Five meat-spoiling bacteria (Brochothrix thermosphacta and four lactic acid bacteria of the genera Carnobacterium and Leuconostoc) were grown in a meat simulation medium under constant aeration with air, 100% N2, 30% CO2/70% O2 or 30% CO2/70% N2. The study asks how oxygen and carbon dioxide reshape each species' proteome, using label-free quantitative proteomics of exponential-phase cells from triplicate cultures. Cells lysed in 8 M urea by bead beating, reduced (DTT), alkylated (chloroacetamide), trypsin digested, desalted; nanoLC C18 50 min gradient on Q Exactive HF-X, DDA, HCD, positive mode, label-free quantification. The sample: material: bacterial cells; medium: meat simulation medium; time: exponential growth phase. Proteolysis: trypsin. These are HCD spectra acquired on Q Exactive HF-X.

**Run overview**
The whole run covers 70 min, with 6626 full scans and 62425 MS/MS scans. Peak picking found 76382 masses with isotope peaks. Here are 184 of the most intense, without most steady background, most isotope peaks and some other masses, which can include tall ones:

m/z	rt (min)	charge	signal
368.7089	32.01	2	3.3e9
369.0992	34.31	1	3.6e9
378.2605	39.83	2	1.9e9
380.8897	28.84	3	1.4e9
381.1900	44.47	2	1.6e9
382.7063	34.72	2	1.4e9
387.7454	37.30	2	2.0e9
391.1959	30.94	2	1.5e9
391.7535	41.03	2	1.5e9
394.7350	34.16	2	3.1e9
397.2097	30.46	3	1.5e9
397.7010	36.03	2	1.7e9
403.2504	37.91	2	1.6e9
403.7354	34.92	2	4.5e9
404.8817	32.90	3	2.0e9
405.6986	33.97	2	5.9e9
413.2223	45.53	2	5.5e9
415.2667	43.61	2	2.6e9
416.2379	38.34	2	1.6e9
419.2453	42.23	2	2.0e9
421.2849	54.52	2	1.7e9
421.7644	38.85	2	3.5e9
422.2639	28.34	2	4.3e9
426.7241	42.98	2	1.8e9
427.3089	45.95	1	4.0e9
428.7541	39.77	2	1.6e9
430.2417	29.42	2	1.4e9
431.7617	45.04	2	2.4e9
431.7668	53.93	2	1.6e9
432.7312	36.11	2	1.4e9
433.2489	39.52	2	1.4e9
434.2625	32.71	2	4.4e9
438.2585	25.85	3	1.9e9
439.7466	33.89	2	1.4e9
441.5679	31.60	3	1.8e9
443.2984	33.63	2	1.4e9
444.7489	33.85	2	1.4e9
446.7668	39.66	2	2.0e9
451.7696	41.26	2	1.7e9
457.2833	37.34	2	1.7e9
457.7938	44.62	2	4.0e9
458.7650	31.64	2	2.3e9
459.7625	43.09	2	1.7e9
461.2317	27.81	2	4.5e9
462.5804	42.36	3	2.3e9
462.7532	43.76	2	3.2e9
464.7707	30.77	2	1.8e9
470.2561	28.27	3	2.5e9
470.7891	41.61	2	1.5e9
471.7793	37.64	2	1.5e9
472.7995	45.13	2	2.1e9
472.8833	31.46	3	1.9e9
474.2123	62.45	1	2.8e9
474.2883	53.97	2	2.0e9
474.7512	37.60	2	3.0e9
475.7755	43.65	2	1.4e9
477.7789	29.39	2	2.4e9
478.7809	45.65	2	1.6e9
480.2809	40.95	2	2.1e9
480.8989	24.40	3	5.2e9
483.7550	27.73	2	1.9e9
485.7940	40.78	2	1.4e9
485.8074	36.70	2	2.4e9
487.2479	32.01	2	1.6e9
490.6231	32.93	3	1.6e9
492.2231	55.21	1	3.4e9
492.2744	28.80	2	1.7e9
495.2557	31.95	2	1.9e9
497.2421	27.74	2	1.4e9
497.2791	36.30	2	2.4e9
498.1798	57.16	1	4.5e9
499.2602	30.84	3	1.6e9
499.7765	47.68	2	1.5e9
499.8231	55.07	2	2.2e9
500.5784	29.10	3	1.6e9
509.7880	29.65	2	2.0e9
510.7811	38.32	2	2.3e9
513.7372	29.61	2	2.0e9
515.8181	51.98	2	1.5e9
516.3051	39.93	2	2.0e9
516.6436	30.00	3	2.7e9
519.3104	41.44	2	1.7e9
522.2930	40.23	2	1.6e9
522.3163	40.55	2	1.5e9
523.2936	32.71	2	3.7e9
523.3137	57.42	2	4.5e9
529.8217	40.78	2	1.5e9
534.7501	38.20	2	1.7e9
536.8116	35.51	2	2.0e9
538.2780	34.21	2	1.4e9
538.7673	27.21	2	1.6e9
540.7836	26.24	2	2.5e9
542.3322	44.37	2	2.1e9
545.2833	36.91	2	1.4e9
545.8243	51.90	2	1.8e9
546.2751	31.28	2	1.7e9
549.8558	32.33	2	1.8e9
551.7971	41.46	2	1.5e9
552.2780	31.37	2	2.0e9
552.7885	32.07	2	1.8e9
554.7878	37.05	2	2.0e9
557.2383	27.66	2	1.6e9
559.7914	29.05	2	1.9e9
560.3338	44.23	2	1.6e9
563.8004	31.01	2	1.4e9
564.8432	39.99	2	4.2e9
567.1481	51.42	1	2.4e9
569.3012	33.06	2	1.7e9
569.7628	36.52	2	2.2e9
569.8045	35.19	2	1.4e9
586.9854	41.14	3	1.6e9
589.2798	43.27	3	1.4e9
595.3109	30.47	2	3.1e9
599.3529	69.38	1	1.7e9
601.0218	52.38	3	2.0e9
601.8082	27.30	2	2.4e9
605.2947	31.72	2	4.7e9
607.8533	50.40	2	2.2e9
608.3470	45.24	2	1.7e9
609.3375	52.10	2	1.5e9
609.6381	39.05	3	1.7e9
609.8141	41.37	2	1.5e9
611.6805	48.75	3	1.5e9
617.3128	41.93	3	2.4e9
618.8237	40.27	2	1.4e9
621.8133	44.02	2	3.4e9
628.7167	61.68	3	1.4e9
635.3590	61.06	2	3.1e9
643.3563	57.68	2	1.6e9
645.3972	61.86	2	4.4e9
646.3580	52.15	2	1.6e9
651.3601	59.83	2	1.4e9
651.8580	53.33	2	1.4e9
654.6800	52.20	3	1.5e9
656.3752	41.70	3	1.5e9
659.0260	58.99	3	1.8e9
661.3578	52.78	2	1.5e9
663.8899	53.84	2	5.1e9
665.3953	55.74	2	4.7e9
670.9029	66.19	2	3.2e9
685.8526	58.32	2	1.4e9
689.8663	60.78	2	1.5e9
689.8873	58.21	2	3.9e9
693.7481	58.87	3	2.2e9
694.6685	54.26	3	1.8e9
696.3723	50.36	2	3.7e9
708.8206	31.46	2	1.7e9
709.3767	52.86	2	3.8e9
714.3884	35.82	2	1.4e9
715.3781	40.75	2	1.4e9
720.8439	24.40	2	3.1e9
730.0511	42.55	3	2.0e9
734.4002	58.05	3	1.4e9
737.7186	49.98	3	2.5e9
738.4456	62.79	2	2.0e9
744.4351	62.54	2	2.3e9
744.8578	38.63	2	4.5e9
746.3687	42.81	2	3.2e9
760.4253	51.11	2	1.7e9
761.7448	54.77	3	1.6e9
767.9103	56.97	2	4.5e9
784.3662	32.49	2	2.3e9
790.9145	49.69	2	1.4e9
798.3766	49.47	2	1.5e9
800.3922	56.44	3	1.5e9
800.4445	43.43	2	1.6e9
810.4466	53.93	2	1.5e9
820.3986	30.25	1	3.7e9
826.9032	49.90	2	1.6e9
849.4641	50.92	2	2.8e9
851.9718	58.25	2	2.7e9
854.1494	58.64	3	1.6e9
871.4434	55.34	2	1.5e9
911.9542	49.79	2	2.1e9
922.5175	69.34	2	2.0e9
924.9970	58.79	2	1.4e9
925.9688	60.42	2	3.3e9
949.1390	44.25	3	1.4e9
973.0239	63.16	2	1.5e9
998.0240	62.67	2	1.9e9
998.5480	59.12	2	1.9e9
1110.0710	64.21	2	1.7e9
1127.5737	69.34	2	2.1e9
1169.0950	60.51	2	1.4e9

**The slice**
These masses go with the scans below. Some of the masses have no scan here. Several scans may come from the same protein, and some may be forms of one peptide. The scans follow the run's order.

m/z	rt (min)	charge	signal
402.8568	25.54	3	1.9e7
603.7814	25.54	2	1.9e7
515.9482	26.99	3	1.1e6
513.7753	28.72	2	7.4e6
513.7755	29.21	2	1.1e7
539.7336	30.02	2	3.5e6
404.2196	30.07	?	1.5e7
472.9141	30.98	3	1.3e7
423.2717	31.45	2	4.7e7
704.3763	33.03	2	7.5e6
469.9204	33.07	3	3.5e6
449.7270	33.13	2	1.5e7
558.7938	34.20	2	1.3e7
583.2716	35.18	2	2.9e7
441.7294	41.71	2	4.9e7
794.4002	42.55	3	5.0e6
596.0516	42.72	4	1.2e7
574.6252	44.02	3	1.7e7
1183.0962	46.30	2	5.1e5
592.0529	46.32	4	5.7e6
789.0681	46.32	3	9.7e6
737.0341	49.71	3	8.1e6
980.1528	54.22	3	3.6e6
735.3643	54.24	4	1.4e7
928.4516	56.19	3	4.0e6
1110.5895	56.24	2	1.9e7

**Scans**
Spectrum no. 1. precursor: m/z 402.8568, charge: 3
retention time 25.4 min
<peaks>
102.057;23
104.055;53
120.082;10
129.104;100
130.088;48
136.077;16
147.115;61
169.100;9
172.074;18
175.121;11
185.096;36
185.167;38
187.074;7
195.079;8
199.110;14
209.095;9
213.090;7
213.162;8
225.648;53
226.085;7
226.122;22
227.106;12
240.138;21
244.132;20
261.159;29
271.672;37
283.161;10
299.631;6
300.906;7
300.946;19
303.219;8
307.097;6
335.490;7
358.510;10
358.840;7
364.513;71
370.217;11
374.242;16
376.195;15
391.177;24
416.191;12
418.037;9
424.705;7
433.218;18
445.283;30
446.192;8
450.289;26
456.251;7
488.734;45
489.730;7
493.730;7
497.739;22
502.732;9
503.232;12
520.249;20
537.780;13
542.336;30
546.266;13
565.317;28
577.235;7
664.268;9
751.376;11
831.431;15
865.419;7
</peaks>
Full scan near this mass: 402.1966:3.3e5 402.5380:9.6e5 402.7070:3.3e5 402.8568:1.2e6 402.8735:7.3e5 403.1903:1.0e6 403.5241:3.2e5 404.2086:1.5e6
Peptide: DPENGEDFRK
Probability correct: 99%
Competing matches: none
Explained peaks: y1-H2O 129.104 | y9(3+) 364.513 | y1 147.115 | y3(2+) 225.648 | y1-NH3 130.088 | y8-H2O(2+) 488.734 | a2 185.096 | y4 565.317 | y3 450.289 | immonium E 102.057 | y8(2+) 497.739 | y7(2+) 433.218 | y6(2+) 376.195 | y9(2+) 546.266 | y6 751.376 | immonium F 120.082 | y4(2+) 283.161 | y2 303.219 | b2-H2O 195.079 | y7-NH3(2+) 424.705 | b2 213.090 | y7 865.419
Probable second peptide in the scan: MDKSDSPALNK, charge 3, m/z 402.54; its peaks: y2 261.159 | y3 374.242 | y4 445.283 | y5 542.336 | b5 577.235 | b6 664.268 | y8 831.431

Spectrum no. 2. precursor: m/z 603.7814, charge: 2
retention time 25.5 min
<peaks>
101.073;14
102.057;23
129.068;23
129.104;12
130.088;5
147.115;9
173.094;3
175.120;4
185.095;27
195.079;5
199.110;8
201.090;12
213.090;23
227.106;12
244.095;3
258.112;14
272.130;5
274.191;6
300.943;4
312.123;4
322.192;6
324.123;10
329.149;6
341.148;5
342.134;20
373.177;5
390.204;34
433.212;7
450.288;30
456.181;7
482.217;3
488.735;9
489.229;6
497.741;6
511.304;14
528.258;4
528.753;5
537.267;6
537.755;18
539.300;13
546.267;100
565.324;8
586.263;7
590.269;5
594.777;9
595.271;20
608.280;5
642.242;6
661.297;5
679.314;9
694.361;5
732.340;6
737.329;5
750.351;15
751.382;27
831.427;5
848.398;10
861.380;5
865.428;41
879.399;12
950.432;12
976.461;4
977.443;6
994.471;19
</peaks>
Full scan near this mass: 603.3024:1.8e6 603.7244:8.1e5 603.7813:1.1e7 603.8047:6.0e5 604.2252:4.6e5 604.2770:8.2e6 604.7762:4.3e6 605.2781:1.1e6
Same neutral mass as scan 1, in a different charge state and at about the same time. The peaks in common include that scan's b2, y1, y3, y6, y7, y8(2+) and y9(2+).
Peptide: DPENGEDFRK
Probability correct: 99%
Competing matches: none
Explained peaks: y9(2+) 546.267 | y7 865.428 | y3 450.288 | a2 185.095 | y6 751.382 | b2 213.090 | immonium E 102.057 | b3 342.134 | parent-NH3(2+) 595.271 | y8 994.471 | y9-NH3(2+) 537.755 | y1-H2O 129.104 | internal PE 227.106 | b3-H2O 324.123 | y7-NH3 848.398 | y8-H2O(2+) 488.735 | parent-H2O(2+) 594.777 | y1 147.115 | internal PE-CO 199.110 | b4 456.181 | y8(2+) 497.741 | y8-NH3(2+) 489.229 | b6 642.242 | y8-NH3 977.443 | b2-H2O 195.079 | internal PEN 341.148 | y5 694.361 | y1-NH3 130.088 | y8-H2O 976.461 | internal EN 244.095

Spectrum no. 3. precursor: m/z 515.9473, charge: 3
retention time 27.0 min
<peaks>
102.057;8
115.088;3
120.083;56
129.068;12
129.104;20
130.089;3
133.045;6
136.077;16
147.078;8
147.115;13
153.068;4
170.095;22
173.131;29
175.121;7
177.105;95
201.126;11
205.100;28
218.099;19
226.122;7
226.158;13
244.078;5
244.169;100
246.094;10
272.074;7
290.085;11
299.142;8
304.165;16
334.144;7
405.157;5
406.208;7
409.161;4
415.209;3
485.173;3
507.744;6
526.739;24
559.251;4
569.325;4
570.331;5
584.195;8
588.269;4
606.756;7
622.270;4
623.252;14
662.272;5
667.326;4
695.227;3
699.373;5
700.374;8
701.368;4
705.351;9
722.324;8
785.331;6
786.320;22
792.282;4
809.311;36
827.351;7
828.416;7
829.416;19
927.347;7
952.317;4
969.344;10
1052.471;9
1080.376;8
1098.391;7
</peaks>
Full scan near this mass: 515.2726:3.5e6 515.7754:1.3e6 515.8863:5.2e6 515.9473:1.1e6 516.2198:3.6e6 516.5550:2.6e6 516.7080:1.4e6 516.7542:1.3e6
Peptide: GDKDTALANENIRK selected as M+1
Probability correct: 30%
Competing matches: other (prob. 70%)
Explained peaks: y1 147.115 | b6 588.269 | y1-NH3 130.089

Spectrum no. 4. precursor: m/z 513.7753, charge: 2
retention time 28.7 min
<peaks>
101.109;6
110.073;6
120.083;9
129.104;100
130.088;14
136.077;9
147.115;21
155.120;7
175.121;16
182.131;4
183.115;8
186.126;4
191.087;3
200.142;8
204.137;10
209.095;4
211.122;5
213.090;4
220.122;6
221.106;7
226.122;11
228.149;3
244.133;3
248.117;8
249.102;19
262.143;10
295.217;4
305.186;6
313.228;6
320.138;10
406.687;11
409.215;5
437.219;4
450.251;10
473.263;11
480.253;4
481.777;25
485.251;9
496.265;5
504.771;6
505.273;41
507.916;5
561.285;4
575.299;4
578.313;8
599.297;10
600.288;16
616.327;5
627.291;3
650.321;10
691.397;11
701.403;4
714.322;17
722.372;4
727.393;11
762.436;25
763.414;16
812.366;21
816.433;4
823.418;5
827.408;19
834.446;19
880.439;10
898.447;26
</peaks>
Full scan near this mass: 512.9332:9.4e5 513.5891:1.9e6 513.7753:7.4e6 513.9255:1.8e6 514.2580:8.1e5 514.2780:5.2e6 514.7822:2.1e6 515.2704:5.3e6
Peptide: KAISM(ox)AFDK
Probability correct: 50%
Competing matches: KALSM(ox)AFDK (prob. 50%)
Explained peaks for the first candidate: y1-H2O 129.104 | y8 898.447 | parent-CH4SO(2+) 481.777 | y1 147.115 | y7 827.408 | y8-CH4SO 834.446 | y6 714.322 | y7-CH4SO 763.414 | y1-NH3 130.088 | y6-CH4SO 650.321 | y2 262.143 | b8 880.439 | immonium F 120.083 | b2 200.142 | b2-NH3 183.115 | parent-H2O(2+) 504.771 | b3 313.228 | a1 101.109 | y3 409.215 | b8-CH4SO 816.433 | b3-H2O 295.217 | y4 480.253 | b7-CH4SO 701.403 | b2-H2O 182.131 | y2-H2O 244.133 | y5 627.291
Probable second peptide in the scan: ARQENKPDYFDR, charge 3, m/z 513.59; its peaks: y1 175.121 | b2 228.149 | y3 437.219 | b4 485.251 | b5 599.297 | y4 600.288 | b6 727.393 | y6 812.366

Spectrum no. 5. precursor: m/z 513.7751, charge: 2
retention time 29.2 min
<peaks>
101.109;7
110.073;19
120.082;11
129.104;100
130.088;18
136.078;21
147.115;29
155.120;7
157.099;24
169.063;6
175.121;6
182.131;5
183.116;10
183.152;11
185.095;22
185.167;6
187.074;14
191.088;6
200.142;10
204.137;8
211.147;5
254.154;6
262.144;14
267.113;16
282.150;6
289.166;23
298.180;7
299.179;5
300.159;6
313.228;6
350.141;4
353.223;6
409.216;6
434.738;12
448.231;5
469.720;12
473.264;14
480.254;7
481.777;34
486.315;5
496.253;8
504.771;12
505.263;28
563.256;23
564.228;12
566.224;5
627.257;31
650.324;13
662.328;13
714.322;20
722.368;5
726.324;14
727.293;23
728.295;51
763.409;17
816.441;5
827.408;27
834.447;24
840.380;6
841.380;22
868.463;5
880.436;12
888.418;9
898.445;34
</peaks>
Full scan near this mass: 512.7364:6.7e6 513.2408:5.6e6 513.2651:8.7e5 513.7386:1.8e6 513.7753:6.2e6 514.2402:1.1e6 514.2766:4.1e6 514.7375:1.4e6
Peptide: KAISM(ox)AFDK
Probability correct: 50%
Competing matches: KALSM(ox)AFDK (prob. 50%)
Explained peaks for the first candidate: y1-H2O 129.104 | parent-CH4SO(2+) 481.777 | y8 898.445 | y1 147.115 | parent-NH3(2+) 505.263 | y7 827.408 | y8-CH4SO 834.447 | y6 714.322 | y1-NH3 130.088 | y7-CH4SO 763.409 | y2 262.144 | y6-CH4SO 650.324 | parent-H2O(2+) 504.771 | b8 880.436 | immonium F 120.082 | b2-NH3 183.116 | b2 200.142 | a1 101.109 | y4 480.254 | b3 313.228 | y3 409.216 | b2-H2O 182.131 | b8-CH4SO 816.441
Probable second peptide in the scan: SPIYC(cam)DNR, charge 2, m/z 512.74; its peaks: y1 175.121 | b2 185.095 | y2 289.166 | b3 298.180 | y4 564.228 | y5 727.293 | y6 840.380

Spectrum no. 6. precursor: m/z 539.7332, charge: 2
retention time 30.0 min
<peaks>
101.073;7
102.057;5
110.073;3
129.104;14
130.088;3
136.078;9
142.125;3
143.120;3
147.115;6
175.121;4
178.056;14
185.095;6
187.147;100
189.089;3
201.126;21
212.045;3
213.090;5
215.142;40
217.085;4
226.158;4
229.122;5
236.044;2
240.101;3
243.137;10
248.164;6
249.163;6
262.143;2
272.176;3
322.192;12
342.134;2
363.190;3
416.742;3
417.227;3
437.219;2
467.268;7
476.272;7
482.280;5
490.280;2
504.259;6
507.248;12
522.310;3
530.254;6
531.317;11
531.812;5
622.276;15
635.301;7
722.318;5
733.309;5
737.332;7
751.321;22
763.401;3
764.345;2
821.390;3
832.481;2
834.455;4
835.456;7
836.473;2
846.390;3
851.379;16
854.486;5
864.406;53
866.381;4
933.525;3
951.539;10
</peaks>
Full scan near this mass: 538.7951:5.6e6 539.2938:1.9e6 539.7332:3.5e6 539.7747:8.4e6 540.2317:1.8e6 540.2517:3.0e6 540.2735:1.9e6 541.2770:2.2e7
Compared with scan 2, this peptide measures about 128.10 Da lighter. The peaks in common include scan 2's b2 and b3. Moved by the same mass: that scan's y3 to 322.192 (y2 here), y7 to 737.332 (y6 here), y8 to 866.381 (y7 here).
Peptide: DPENGEDFR
Probability correct: 90%
Competing matches: none
Explained peaks: y2 322.192 | y6 737.332 | a2 185.095 | immonium E 102.057 | b2 213.090 | y1 175.121 | y7 866.381 | b3 342.134 | y3 437.219
Probable second peptide in the scan: TIIEDGSTDK, charge 2, m/z 539.78; its peaks: y1 147.115 | b2 215.142 | y2 262.143 | y3 363.190 | y5 507.248 | y6 622.276 | y7 751.321 | y8 864.406

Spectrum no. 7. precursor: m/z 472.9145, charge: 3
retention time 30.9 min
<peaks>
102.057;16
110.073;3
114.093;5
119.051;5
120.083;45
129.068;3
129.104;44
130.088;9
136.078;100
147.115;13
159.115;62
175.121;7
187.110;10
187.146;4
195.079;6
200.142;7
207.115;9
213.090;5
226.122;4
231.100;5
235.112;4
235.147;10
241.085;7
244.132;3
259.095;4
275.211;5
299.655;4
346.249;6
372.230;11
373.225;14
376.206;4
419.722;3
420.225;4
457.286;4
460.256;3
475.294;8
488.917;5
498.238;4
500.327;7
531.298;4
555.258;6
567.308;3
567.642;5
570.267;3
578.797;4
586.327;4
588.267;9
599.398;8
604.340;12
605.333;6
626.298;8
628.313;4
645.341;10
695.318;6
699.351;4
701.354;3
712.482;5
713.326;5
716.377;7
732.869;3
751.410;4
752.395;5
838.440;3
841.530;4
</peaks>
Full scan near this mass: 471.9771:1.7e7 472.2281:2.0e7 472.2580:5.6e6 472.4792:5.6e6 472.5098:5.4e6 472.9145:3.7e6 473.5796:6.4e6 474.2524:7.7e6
Peptide: GDKDTALANENIR
Probability correct: 90%
Competing matches: none
Explained peaks: immonium E 102.057 | y5 645.341 | b6 588.267 | y6 716.377 | y1 175.121 | y6-NH3 699.351 | y5-NH3 628.313 | y4 531.298 | b7 701.354
Probable second peptide in the scan: EEYPREDGASFEEAKK, charge 4, m/z 471.98; its peaks: y1 147.115 | b2 259.095 | y2 275.211 | y3 346.249 | y4 475.294 | y5 604.340 | y6 751.410 | y7 838.440

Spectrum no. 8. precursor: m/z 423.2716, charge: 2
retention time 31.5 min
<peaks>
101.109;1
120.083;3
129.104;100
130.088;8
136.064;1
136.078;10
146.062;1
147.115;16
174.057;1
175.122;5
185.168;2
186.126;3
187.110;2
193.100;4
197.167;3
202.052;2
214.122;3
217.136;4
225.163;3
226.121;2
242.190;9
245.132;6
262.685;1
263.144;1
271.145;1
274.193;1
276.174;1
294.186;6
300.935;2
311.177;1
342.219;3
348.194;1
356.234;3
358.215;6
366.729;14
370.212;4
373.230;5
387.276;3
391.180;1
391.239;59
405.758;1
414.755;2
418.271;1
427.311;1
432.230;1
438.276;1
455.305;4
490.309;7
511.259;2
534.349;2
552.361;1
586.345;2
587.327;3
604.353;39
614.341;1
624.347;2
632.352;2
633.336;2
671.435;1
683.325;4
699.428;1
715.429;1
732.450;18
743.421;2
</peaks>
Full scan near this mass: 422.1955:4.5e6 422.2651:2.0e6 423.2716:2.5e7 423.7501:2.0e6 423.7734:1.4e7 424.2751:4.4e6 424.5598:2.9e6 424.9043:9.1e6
Peptide: LKNVPFK
Probability correct: 99%
Competing matches: none
Explained peaks: y1-H2O 129.104 | y3 391.239 | y5 604.353 | y6 732.450 | y1 147.115 | y6(2+) 366.729 | b2 242.190 | y1-NH3 130.088 | y4 490.309 | y2 294.186 | internal PF 245.132 | y6-NH3(2+) 358.215 | y3-H2O 373.230 | internal PF-CO 217.136 | b4 455.305 | y5-NH3 587.327 | b3 356.234 | immonium F 120.083 | b2-NH3 225.163 | internal KNV 342.219 | internal NV 214.122 | internal NV-CO 186.126 | b5-H2O 534.349 | parent-NH3(2+) 414.755 | immonium K 101.109 | a4 427.311 | b4-NH3 438.276 | b5 552.361 | b6 699.428 | a6 671.435 | internal NVP 311.177 | y6-NH3 715.429 | y2-H2O 276.174

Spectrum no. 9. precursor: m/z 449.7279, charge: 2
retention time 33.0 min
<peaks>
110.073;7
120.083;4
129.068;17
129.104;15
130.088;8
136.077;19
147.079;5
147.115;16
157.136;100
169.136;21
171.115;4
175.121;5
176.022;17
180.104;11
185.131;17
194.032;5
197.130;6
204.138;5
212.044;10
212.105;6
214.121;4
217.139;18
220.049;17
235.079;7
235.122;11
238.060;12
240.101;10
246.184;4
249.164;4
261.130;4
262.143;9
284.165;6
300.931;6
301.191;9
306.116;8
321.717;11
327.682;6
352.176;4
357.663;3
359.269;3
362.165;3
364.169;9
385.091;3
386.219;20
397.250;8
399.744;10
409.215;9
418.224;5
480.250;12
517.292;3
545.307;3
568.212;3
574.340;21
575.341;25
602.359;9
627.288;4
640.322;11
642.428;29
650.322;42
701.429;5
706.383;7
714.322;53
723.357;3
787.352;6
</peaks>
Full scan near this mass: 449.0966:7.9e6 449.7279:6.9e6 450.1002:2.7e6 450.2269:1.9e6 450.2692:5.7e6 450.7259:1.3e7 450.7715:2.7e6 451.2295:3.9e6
Peptide: AISM(ox)AFDK
Probability correct: 50%
Competing matches: ALSM(ox)AFDK (prob. 50%)
Explained peaks for the first candidate: a2 157.136 | y6 714.322 | y6-CH4SO 650.322 | b2 185.131 | y1 147.115 | y1-H2O 129.104 | y4 480.250 | y3 409.215 | y2 262.143 | internal SM(ox)A 306.116 | y1-NH3 130.088 | y5 627.288 | immonium F 120.083 | y6(2+) 357.663

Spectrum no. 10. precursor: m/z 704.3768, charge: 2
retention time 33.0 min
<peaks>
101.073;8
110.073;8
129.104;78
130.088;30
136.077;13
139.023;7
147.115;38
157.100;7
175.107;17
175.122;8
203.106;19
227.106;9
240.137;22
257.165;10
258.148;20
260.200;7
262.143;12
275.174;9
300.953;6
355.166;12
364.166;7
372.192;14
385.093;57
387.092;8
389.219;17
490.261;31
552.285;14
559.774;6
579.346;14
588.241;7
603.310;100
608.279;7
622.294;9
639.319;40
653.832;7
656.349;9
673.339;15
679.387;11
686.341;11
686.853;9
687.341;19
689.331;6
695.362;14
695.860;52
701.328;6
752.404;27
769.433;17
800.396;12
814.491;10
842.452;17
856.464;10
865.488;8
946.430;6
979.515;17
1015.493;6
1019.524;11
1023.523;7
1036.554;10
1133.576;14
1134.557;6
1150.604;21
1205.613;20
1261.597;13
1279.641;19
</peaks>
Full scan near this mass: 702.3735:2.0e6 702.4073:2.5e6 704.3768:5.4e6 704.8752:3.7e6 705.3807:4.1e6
Peptide: KENGNLLSYNQK
Probability correct: 99%
Competing matches: none
Explained peaks: y1-H2O 129.104 | parent-NH3(2+) 695.860 | y5 639.319 | y1 147.115 | y1-NH3 130.088 | y6 752.404 | b2-H2O 240.137 | y10 1150.604 | b2 258.148 | y11 1279.641 | y3 389.219 | b7 769.433 | parent-H2O(2+) 695.362 | y4 552.285 | b3 372.192 | b10 1133.576 | immonium Y 136.077 | b3-NH3 355.166 | b9 1019.524 | b8 856.464 | y9 1036.554 | y2-H2O 257.165 | y2 275.174 | b6 656.349 | y5-NH3 622.294 | y7 865.488 | immonium Q 101.073

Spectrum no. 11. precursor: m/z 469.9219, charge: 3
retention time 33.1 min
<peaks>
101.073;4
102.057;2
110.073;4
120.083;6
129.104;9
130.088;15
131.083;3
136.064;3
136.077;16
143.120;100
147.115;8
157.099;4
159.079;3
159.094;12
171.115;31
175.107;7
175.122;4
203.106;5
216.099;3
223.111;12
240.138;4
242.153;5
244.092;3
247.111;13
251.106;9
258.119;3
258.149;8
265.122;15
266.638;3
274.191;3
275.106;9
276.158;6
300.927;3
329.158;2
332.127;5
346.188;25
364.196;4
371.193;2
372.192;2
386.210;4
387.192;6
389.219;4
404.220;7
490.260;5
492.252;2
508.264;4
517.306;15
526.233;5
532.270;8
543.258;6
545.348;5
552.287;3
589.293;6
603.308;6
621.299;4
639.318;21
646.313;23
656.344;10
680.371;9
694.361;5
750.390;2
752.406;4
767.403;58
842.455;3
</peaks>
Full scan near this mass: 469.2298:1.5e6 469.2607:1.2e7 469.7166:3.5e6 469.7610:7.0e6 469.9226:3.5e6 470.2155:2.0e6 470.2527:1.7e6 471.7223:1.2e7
Same neutral mass and time as scan 10, whose b2, b3, b6, y3, y4, y5 and y6 are here too. So it is probably the same peptide, though this scan can't settle it alone.
Peptide: none found

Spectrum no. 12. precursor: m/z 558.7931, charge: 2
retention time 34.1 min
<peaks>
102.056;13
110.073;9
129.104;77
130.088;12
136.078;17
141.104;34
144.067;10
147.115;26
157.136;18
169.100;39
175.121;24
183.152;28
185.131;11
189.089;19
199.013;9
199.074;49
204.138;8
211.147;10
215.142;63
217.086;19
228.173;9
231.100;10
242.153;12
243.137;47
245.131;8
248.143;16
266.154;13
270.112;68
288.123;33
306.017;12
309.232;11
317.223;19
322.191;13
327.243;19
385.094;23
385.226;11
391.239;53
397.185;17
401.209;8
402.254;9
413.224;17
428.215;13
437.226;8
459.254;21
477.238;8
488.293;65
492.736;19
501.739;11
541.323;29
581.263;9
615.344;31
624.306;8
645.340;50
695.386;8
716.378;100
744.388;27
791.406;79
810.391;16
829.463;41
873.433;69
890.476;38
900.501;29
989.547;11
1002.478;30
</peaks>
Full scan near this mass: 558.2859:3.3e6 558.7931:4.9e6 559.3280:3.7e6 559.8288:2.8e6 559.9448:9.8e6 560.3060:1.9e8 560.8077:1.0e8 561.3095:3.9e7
Against scan 7, this peptide measures about 300.15 Da lighter. Recurring here: scan 7's y1, y5 and y6. Moved by the same mass: that scan's b6 to 288.123 (b3 here), b7 to 401.209 (b4 here).
Peptide: DTALANENIR
Probability correct: 99%
Competing matches: none
Explained peaks: y6 716.378 | b3-H2O 270.112 | y5 645.340 | b2-H2O 199.074 | y7 829.463 | b3 288.123 | y8 900.501 | y1 175.121 | b2 217.086 | a2 189.089 | immonium E 102.056 | y3-NH3 385.226 | y3 402.254 | b4 401.209
Probable second peptide in the scan: IEEEGVHFR, charge 2, m/z 558.28; its peaks: b2 243.137 | y2 322.191 | y3 459.254 | y5 615.344 | y6 744.388 | y7 873.433 | y8 1002.478

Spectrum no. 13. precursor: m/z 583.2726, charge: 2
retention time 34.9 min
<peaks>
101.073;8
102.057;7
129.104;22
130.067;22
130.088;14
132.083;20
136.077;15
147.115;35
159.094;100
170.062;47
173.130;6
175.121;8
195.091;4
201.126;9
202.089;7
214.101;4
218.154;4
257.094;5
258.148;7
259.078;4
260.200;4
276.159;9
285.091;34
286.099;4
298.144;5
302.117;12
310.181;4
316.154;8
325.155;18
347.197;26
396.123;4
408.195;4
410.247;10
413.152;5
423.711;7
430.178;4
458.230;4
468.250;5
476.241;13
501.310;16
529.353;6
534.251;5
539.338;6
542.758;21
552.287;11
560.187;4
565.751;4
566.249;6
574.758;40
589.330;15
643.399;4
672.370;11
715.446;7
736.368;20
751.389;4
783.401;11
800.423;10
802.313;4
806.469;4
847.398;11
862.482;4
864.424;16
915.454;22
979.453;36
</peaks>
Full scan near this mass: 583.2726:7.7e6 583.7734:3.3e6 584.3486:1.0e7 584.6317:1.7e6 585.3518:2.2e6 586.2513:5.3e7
Peptide: WDQM(ox)LEAEK
Probability correct: 99%
Competing matches: none
Explained peaks: immonium W 159.094 | parent-NH3(2+) 574.758 | y8 979.453 | y1 147.115 | y3 347.197 | y1-H2O 129.104 | y8-CH4SO 915.454 | y6 736.368 | y7 864.424 | y5 589.330 | y1-NH3 130.088 | y4 476.241 | b2 302.117 | y6-CH4SO 672.370 | y7-NH3 847.398 | y7-CH4SO 800.423 | y2 276.159 | immonium Q 101.073 | immonium E 102.057 | y7-H2O(2+) 423.711 | y2-H2O 258.148 | b3-NH3 413.152 | b6-NH3 802.313 | b4-NH3 560.187 | b3 430.178 | y4-H2O 458.230

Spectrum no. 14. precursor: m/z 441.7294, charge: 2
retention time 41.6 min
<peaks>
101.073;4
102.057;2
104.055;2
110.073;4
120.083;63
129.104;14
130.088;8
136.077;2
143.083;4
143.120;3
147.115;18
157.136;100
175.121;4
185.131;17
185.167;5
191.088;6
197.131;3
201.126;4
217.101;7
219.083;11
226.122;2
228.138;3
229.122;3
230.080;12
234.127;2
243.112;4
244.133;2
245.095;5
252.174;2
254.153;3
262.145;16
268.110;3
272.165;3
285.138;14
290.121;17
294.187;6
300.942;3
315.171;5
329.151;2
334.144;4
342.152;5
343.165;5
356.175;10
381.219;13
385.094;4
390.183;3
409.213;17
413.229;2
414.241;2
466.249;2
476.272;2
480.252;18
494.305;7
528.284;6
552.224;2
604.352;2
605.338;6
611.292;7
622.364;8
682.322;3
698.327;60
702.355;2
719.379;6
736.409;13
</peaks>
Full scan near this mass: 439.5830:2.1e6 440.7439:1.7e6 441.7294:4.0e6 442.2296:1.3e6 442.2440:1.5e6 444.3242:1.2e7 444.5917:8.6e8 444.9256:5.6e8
Peptide: AISMAFDK
Probability correct: 50%
Competing matches: ALSMAFDK (prob. 50%)
Explained peaks for the first candidate: a2 157.136 | immonium F 120.083 | y6 698.327 | y1 147.115 | y4 480.252 | internal SMA 290.121 | y3 409.213 | b2 185.131 | y2 262.145 | y1-H2O 129.104 | internal SM 219.083 | y1-NH3 130.088 | y5 611.292 | internal SM-CO 191.088 | internal AFD 334.144 | internal IS 201.126 | b3-H2O 254.153 | b3 272.165 | y2-H2O 244.133 | immonium M 104.055

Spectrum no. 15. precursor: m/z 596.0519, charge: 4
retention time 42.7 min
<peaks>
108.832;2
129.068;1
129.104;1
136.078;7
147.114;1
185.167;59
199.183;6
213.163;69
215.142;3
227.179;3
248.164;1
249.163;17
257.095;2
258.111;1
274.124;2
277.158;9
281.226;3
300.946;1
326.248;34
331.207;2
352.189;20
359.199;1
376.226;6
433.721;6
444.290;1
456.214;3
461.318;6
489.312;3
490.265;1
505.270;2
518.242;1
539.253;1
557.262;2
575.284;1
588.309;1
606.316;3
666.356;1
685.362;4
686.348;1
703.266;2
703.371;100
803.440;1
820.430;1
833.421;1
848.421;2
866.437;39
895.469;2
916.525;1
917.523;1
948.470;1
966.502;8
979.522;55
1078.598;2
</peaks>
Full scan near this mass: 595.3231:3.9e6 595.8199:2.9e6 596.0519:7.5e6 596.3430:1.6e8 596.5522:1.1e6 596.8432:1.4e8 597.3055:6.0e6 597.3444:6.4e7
Peptide: EIGTDKVTLEM(ox)LSDDTENAKR
Probability correct: 60%
Competing matches: other (prob. 40%)
Explained peaks: a2 215.142 | y9(2+) 518.242 | y7 833.421

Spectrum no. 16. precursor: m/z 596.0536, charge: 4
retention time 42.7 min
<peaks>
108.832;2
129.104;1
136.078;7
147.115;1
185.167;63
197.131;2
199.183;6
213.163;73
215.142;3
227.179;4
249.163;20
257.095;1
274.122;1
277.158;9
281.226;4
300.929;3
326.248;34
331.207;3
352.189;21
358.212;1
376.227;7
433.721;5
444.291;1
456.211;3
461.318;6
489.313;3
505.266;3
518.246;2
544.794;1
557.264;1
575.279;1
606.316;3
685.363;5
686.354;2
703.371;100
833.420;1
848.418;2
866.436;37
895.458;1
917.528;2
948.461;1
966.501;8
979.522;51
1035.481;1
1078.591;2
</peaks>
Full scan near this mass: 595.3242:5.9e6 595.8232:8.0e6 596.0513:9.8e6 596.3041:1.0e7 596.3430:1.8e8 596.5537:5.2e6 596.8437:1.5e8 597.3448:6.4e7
Peptide: EIGTDKVTLEM(ox)LSDDTENAKR
Probability correct: 60%
Competing matches: other (prob. 40%)
Explained peaks: a2 215.142 | y9(2+) 518.246 | y9 1035.481 | y7 833.420

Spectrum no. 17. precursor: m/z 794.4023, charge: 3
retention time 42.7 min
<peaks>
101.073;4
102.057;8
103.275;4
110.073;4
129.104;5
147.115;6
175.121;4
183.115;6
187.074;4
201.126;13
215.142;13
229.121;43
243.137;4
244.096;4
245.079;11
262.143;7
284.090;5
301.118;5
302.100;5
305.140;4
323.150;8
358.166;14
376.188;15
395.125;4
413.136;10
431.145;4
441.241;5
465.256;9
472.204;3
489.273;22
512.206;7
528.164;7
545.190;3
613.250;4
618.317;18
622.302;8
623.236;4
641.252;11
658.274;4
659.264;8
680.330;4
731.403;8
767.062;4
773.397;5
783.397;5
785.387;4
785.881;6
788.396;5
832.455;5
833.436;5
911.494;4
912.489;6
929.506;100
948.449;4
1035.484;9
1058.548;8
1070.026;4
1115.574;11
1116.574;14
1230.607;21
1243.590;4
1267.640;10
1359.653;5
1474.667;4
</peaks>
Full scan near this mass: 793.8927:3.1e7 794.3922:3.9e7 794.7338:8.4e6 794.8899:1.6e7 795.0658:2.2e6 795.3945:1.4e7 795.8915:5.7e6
Peptide: EIGTDKVTLEM(ox)LSDDTENAKR
Probability correct: 60%
Competing matches: other (prob. 40%)
Explained peaks: a2 215.142 | y9 1035.484 | a1 102.057 | parent-H2O(3+) 788.396 | y8 948.449 | y1 175.121 | y19(2+) 1070.026 | b2 243.137

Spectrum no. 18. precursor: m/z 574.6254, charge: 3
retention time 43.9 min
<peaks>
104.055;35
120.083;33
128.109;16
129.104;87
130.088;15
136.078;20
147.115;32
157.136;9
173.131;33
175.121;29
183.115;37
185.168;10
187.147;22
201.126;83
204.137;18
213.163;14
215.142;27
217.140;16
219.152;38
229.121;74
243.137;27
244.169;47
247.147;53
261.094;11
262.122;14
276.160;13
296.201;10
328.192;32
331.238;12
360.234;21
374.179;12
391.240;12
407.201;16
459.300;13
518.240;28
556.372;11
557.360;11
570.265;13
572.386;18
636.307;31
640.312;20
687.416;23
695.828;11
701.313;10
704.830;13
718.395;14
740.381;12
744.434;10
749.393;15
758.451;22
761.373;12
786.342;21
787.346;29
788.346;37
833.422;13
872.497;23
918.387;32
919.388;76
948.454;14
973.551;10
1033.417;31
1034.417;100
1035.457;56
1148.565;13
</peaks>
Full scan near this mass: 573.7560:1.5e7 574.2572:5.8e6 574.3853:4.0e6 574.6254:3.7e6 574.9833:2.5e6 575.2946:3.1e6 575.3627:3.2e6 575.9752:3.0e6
Peptide: VTLEMLSDDTENAKR
Probability correct: 99%
Competing matches: none
Explained peaks: b2 201.126 | b2-H2O 183.115 | immonium M 104.055 | a2 173.131 | y1 175.121 | y9(2+) 518.240 | y11(2+) 640.312 | y6 718.395 | y8 948.454 | y12(2+) 704.830 | y10 1148.565 | y7 833.422 | y13(2+) 761.373 | internal LEM 374.179 | y12-H2O(2+) 695.828 | b3-H2O 296.201
Probable second peptide in the scan: ATKGDYLTNADIQALK, charge 3, m/z 574.65; its peaks: y1 147.115 | y3 331.238 | y4 459.300 | y5 572.386 | b6 636.307 | y6 687.416 | b7 749.393 | y7 758.451 | y8 872.497

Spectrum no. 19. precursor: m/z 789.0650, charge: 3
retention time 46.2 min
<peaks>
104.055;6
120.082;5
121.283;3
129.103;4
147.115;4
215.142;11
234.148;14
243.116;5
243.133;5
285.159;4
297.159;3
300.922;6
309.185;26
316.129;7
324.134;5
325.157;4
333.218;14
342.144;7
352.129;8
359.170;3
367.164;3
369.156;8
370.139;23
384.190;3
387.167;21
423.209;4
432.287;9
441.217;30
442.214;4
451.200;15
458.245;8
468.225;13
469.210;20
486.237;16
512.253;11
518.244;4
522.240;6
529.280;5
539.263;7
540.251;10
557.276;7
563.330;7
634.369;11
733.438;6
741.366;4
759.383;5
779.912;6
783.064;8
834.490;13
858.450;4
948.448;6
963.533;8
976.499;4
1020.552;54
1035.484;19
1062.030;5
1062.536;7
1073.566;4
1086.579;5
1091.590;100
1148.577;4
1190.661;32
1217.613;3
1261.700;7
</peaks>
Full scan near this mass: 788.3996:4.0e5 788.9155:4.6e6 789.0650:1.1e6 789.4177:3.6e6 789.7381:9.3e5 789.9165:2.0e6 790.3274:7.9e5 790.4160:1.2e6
Relative to scan 18, the neutral mass is about 643.32 Da heavier. Shared peaks include scan 18's y8, y9(2+) and y10.
Peptide: EIGTDKVTLEMLSDDTENAKR
Probability correct: 90%
Competing matches: none
Explained peaks: y9 1035.484 | a2 215.142 | parent-H2O(3+) 783.064 | y19(2+)+i 1062.536 | immonium M 104.055 | y8 948.448 | b10 1086.579 | y19(2+) 1062.030 | b2 243.133 | y10 1148.577 | y9(2+) 518.244 | b11 1217.613
Probable second peptide in the scan: GSGNAVAGETVAMVVSK, charge 2, m/z 788.91; its peaks: y1 147.115 | y2 234.148 | b4 316.129 | y3 333.218 | b5 387.167 | y4 432.287 | b6 486.237 | b7 557.276 | y5 563.330 | y6 634.369 | y7 733.438 | y8 834.490 | y9 963.533 | y10 1020.552 | y11 1091.590 | y12 1190.661 | y13 1261.700

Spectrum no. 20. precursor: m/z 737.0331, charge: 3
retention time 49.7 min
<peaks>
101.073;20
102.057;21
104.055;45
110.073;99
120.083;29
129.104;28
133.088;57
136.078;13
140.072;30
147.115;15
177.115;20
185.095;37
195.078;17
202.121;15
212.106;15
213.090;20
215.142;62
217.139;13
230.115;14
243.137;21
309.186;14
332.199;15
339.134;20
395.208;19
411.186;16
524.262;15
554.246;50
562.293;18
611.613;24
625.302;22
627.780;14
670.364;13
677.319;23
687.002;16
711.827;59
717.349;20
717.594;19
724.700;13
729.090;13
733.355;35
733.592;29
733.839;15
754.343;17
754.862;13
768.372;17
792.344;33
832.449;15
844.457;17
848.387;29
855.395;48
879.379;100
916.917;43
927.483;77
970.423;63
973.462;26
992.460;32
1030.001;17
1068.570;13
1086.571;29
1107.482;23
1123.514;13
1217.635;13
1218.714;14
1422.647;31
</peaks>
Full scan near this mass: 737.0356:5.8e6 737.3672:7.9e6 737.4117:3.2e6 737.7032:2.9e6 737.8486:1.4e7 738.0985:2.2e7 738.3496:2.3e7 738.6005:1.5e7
Compared with scan 19, this peptide measures about 156.10 Da lighter. The peaks in common include scan 19's b2, b10 and b11. Moved by the same mass: that scan's y8 to 792.344 (y7 here), y9 to 879.379 (y8 here), y10 to 992.460 (y9 here).
Peptide: EIGTDKVTLEMLSDDTENAK
Probability correct: 99%
Competing matches: none
Explained peaks: y8 879.379 | a2 215.142 | immonium M 104.055 | y7 792.344 | y9 992.460 | b10 1086.571 | y1-H2O 129.104 | y6 677.319 | b2 243.137 | a1 102.057 | y5 562.293 | b8 844.457 | y3 332.199 | y1 147.115 | y13(2+) 733.839 | b11 1217.635 | b10-H2O 1068.570 | y10 1123.514

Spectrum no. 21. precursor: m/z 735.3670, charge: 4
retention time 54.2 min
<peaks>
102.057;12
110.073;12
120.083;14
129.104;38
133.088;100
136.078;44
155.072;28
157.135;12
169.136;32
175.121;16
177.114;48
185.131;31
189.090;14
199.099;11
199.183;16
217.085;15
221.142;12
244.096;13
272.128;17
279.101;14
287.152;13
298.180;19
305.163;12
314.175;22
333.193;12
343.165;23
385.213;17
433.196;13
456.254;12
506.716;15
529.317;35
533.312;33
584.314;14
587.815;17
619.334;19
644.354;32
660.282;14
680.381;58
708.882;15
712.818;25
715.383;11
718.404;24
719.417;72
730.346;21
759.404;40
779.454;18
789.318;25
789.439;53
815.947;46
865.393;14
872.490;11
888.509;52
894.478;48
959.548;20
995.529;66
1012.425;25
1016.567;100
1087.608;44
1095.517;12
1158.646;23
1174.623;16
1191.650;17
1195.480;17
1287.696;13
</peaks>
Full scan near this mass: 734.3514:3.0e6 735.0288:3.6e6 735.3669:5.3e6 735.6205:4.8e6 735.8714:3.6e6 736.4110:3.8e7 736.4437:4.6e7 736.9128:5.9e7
Peptide: SHYSNAEYDQLLTEIGTTSLADPEKR
Probability correct: 90%
Competing matches: none
Explained peaks: y15(2+) 815.947 | immonium Y 136.078 | y14(2+) 759.404 | y4 529.317 | y12(2+) 644.354 | b10 1195.480 | y11(2+) 587.815 | y1 175.121 | y11 1174.623 | y13(2+) 708.882 | b6 660.282 | y12 1287.696 | immonium E 102.057 | immonium H 110.073 | y6 715.383 | y16(2+) 872.490

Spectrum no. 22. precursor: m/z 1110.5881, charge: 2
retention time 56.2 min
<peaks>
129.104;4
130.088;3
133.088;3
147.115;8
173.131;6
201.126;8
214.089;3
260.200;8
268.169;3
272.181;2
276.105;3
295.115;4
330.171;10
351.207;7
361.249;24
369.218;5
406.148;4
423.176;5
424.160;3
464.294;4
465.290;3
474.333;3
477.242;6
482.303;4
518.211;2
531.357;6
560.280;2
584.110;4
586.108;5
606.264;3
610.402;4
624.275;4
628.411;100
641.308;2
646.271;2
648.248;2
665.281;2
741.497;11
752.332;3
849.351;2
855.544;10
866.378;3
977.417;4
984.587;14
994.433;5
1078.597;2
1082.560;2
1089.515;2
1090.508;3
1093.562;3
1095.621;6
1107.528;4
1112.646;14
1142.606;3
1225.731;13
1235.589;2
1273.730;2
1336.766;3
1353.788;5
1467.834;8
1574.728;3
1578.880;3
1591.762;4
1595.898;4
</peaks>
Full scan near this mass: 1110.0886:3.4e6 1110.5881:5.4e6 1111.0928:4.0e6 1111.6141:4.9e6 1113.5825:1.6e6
Peptide: SLEFM(ox)QNQLQENLPGLTIK selected as M+1
Probability correct: 99%
Competing matches: none
Explained peaks: y6 628.411 | y3 361.249 | y10 1112.646 | y9 984.587 | y11 1225.731 | y7 741.497 | b3 330.171 | y8 855.544 | y1 147.115 | y2 260.200 | y13 1467.834 | b2 201.126 | a2 173.131 | b4 477.242 | y10-NH3 1095.621 | y5 531.357 | y12 1353.788 | internal PGLT 369.218 | internal FM(ox)Q 423.176 | y14 1595.898 | b13 1591.762 | internal PGLTI 482.303 | b9 1107.528 | y6-H2O 610.402 | internal EFM(ox)-H2O 406.148 | b8-NH3 977.417 | b5 624.275 | y1-H2O 129.104 | internal FM(ox) 295.115 | internal M(ox)Q 276.105 | b9-NH3 1090.508 | b7 866.378 | y14-NH3 1578.880 | internal EFM(ox) 424.160 | y12-NH3 1336.766 | b5-H2O 606.264 | b13-NH3 1574.728 | y1-NH3 130.088 | internal LPG 268.169 | y4 474.333 | b6 752.332 | b7-NH3 849.351 | internal M(ox)QNQ 518.211 | b9-H2O 1089.515 | b5-CH4SO 560.280 | b10 1235.589

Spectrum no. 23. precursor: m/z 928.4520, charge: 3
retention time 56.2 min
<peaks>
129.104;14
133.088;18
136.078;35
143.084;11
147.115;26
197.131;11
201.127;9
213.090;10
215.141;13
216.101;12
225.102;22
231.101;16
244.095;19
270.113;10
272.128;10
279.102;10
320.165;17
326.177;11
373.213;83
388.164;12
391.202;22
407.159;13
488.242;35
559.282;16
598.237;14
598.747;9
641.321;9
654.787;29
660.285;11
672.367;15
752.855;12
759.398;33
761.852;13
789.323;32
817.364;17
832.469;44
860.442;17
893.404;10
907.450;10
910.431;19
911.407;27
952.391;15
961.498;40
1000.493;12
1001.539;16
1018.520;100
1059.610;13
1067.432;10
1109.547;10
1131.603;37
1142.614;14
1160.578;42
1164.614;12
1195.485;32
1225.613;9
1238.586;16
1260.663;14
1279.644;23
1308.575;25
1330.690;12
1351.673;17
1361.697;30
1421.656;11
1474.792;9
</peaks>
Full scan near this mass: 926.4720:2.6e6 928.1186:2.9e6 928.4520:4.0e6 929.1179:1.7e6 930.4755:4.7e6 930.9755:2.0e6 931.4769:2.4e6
Peptide: SHYSNAEYDQLLTEIGTTSLADPEK selected as M+1
Probability correct: 99%
Competing matches: none
Explained peaks: y10 1018.520 | y3 373.213 | y9 961.498 | y11 1131.603 | y4 488.242 | immonium Y 136.078 | y7 759.398 | b10 1195.485 | b7 789.323 | y13 1361.697 | b11(2+) 654.787 | y1 147.115 | b11 1308.575 | y23(2+) 1279.644 | b2 225.102 | internal DQ 244.095 | y8 860.442 | b14-H2O(2+) 817.364 | y5 559.282 | internal TE 231.101 | b8 952.391 | y6 672.367 | y1-H2O 129.104 | y12 1260.663 | b10(2+) 598.237 | b13(2+) 761.852 | internal YDQ 407.159 | internal LT 215.141 | y10-H2O 1000.493 | b3 388.164 | internal DQ-CO 216.101 | b13-H2O(2+) 752.855 | internal LT-H2O 197.131 | b12 1421.656 | b6 660.285 | internal DP 213.090 | internal YD 279.102 | b9 1067.432 | internal SL 201.127 | y14 1474.792

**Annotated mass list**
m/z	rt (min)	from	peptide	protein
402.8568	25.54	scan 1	DPENGEDFRK	Peptide ABC transporter substrate-binding protein (A0AAW9JWV7)
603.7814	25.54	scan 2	DPENGEDFRK	Peptide ABC transporter substrate-binding protein (A0AAW9JWV7)
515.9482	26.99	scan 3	GDKDTALANENIRK selected as M+1 (only a guess)	Peptide ABC transporter substrate-binding protein (A0AAW9JWV7), if the peptide is right
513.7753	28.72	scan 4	KAISM(ox)AFDK (I or L uncertain)	Peptide ABC transporter substrate-binding protein (A0AAW9JWV7)
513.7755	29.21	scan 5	KAISM(ox)AFDK (I or L uncertain)	Peptide ABC transporter substrate-binding protein (A0AAW9JWV7)
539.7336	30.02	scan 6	DPENGEDFR	Peptide ABC transporter substrate-binding protein (A0AAW9JWV7)
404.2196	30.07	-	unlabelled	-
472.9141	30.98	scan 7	GDKDTALANENIR	Peptide ABC transporter substrate-binding protein (A0AAW9JWV7)
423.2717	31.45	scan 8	LKNVPFK	Peptide ABC transporter substrate-binding protein (A0AAW9JWV7)
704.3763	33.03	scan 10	KENGNLLSYNQK	Peptide ABC transporter substrate-binding protein (A0AAW9JWV7)
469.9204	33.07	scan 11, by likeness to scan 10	KENGNLLSYNQK	Peptide ABC transporter substrate-binding protein (A0AAW9JWV7)
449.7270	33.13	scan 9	AISM(ox)AFDK (I or L uncertain)	Peptide ABC transporter substrate-binding protein (A0AAW9JWV7)
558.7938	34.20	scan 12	DTALANENIR	Peptide ABC transporter substrate-binding protein (A0AAW9JWV7)
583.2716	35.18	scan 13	WDQM(ox)LEAEK	Peptide ABC transporter substrate-binding protein (A0AAW9JWV7)
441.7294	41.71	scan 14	AISMAFDK (I or L uncertain)	Peptide ABC transporter substrate-binding protein (A0AAW9JWV7)
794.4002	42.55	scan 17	EIGTDKVTLEM(ox)LSDDTENAKR (uncertain)	Peptide ABC transporter substrate-binding protein (A0AAW9JWV7), if the peptide is right
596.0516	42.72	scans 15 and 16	EIGTDKVTLEM(ox)LSDDTENAKR (uncertain)	Peptide ABC transporter substrate-binding protein (A0AAW9JWV7), if the peptide is right
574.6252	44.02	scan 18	VTLEMLSDDTENAKR	Peptide ABC transporter substrate-binding protein (A0AAW9JWV7)
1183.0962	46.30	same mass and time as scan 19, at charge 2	EIGTDKVTLEMLSDDTENAKR	Peptide ABC transporter substrate-binding protein (A0AAW9JWV7)
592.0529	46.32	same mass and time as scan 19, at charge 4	EIGTDKVTLEMLSDDTENAKR	Peptide ABC transporter substrate-binding protein (A0AAW9JWV7)
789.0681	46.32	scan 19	EIGTDKVTLEMLSDDTENAKR	Peptide ABC transporter substrate-binding protein (A0AAW9JWV7)
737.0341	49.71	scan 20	EIGTDKVTLEMLSDDTENAK	Peptide ABC transporter substrate-binding protein (A0AAW9JWV7)
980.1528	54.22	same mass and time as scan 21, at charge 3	SHYSNAEYDQLLTEIGTTSLADPEKR	Peptide ABC transporter substrate-binding protein (A0AAW9JWV7)
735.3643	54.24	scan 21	SHYSNAEYDQLLTEIGTTSLADPEKR	Peptide ABC transporter substrate-binding protein (A0AAW9JWV7)
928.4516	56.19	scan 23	SHYSNAEYDQLLTEIGTTSLADPEK selected as M+1	Peptide ABC transporter substrate-binding protein (A0AAW9JWV7)
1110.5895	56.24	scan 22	SLEFM(ox)QNQLQENLPGLTIK selected as M+1	Peptide ABC transporter substrate-binding protein (A0AAW9JWV7)

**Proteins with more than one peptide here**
- Scans 1, 2, 4, 5, 6, 7, 8, 9, 10, 12, 13, 14, 18, 19, 20, 21, 22 and 23: 15 peptides of Peptide ABC transporter substrate-binding protein (RAK27_15790, A0AAW9JWV7). These scans cover residues 316-337, 363-383, 395-441 and 482-516 of its 562 residues. Scans 3, 15, 16 and 17 may belong here too.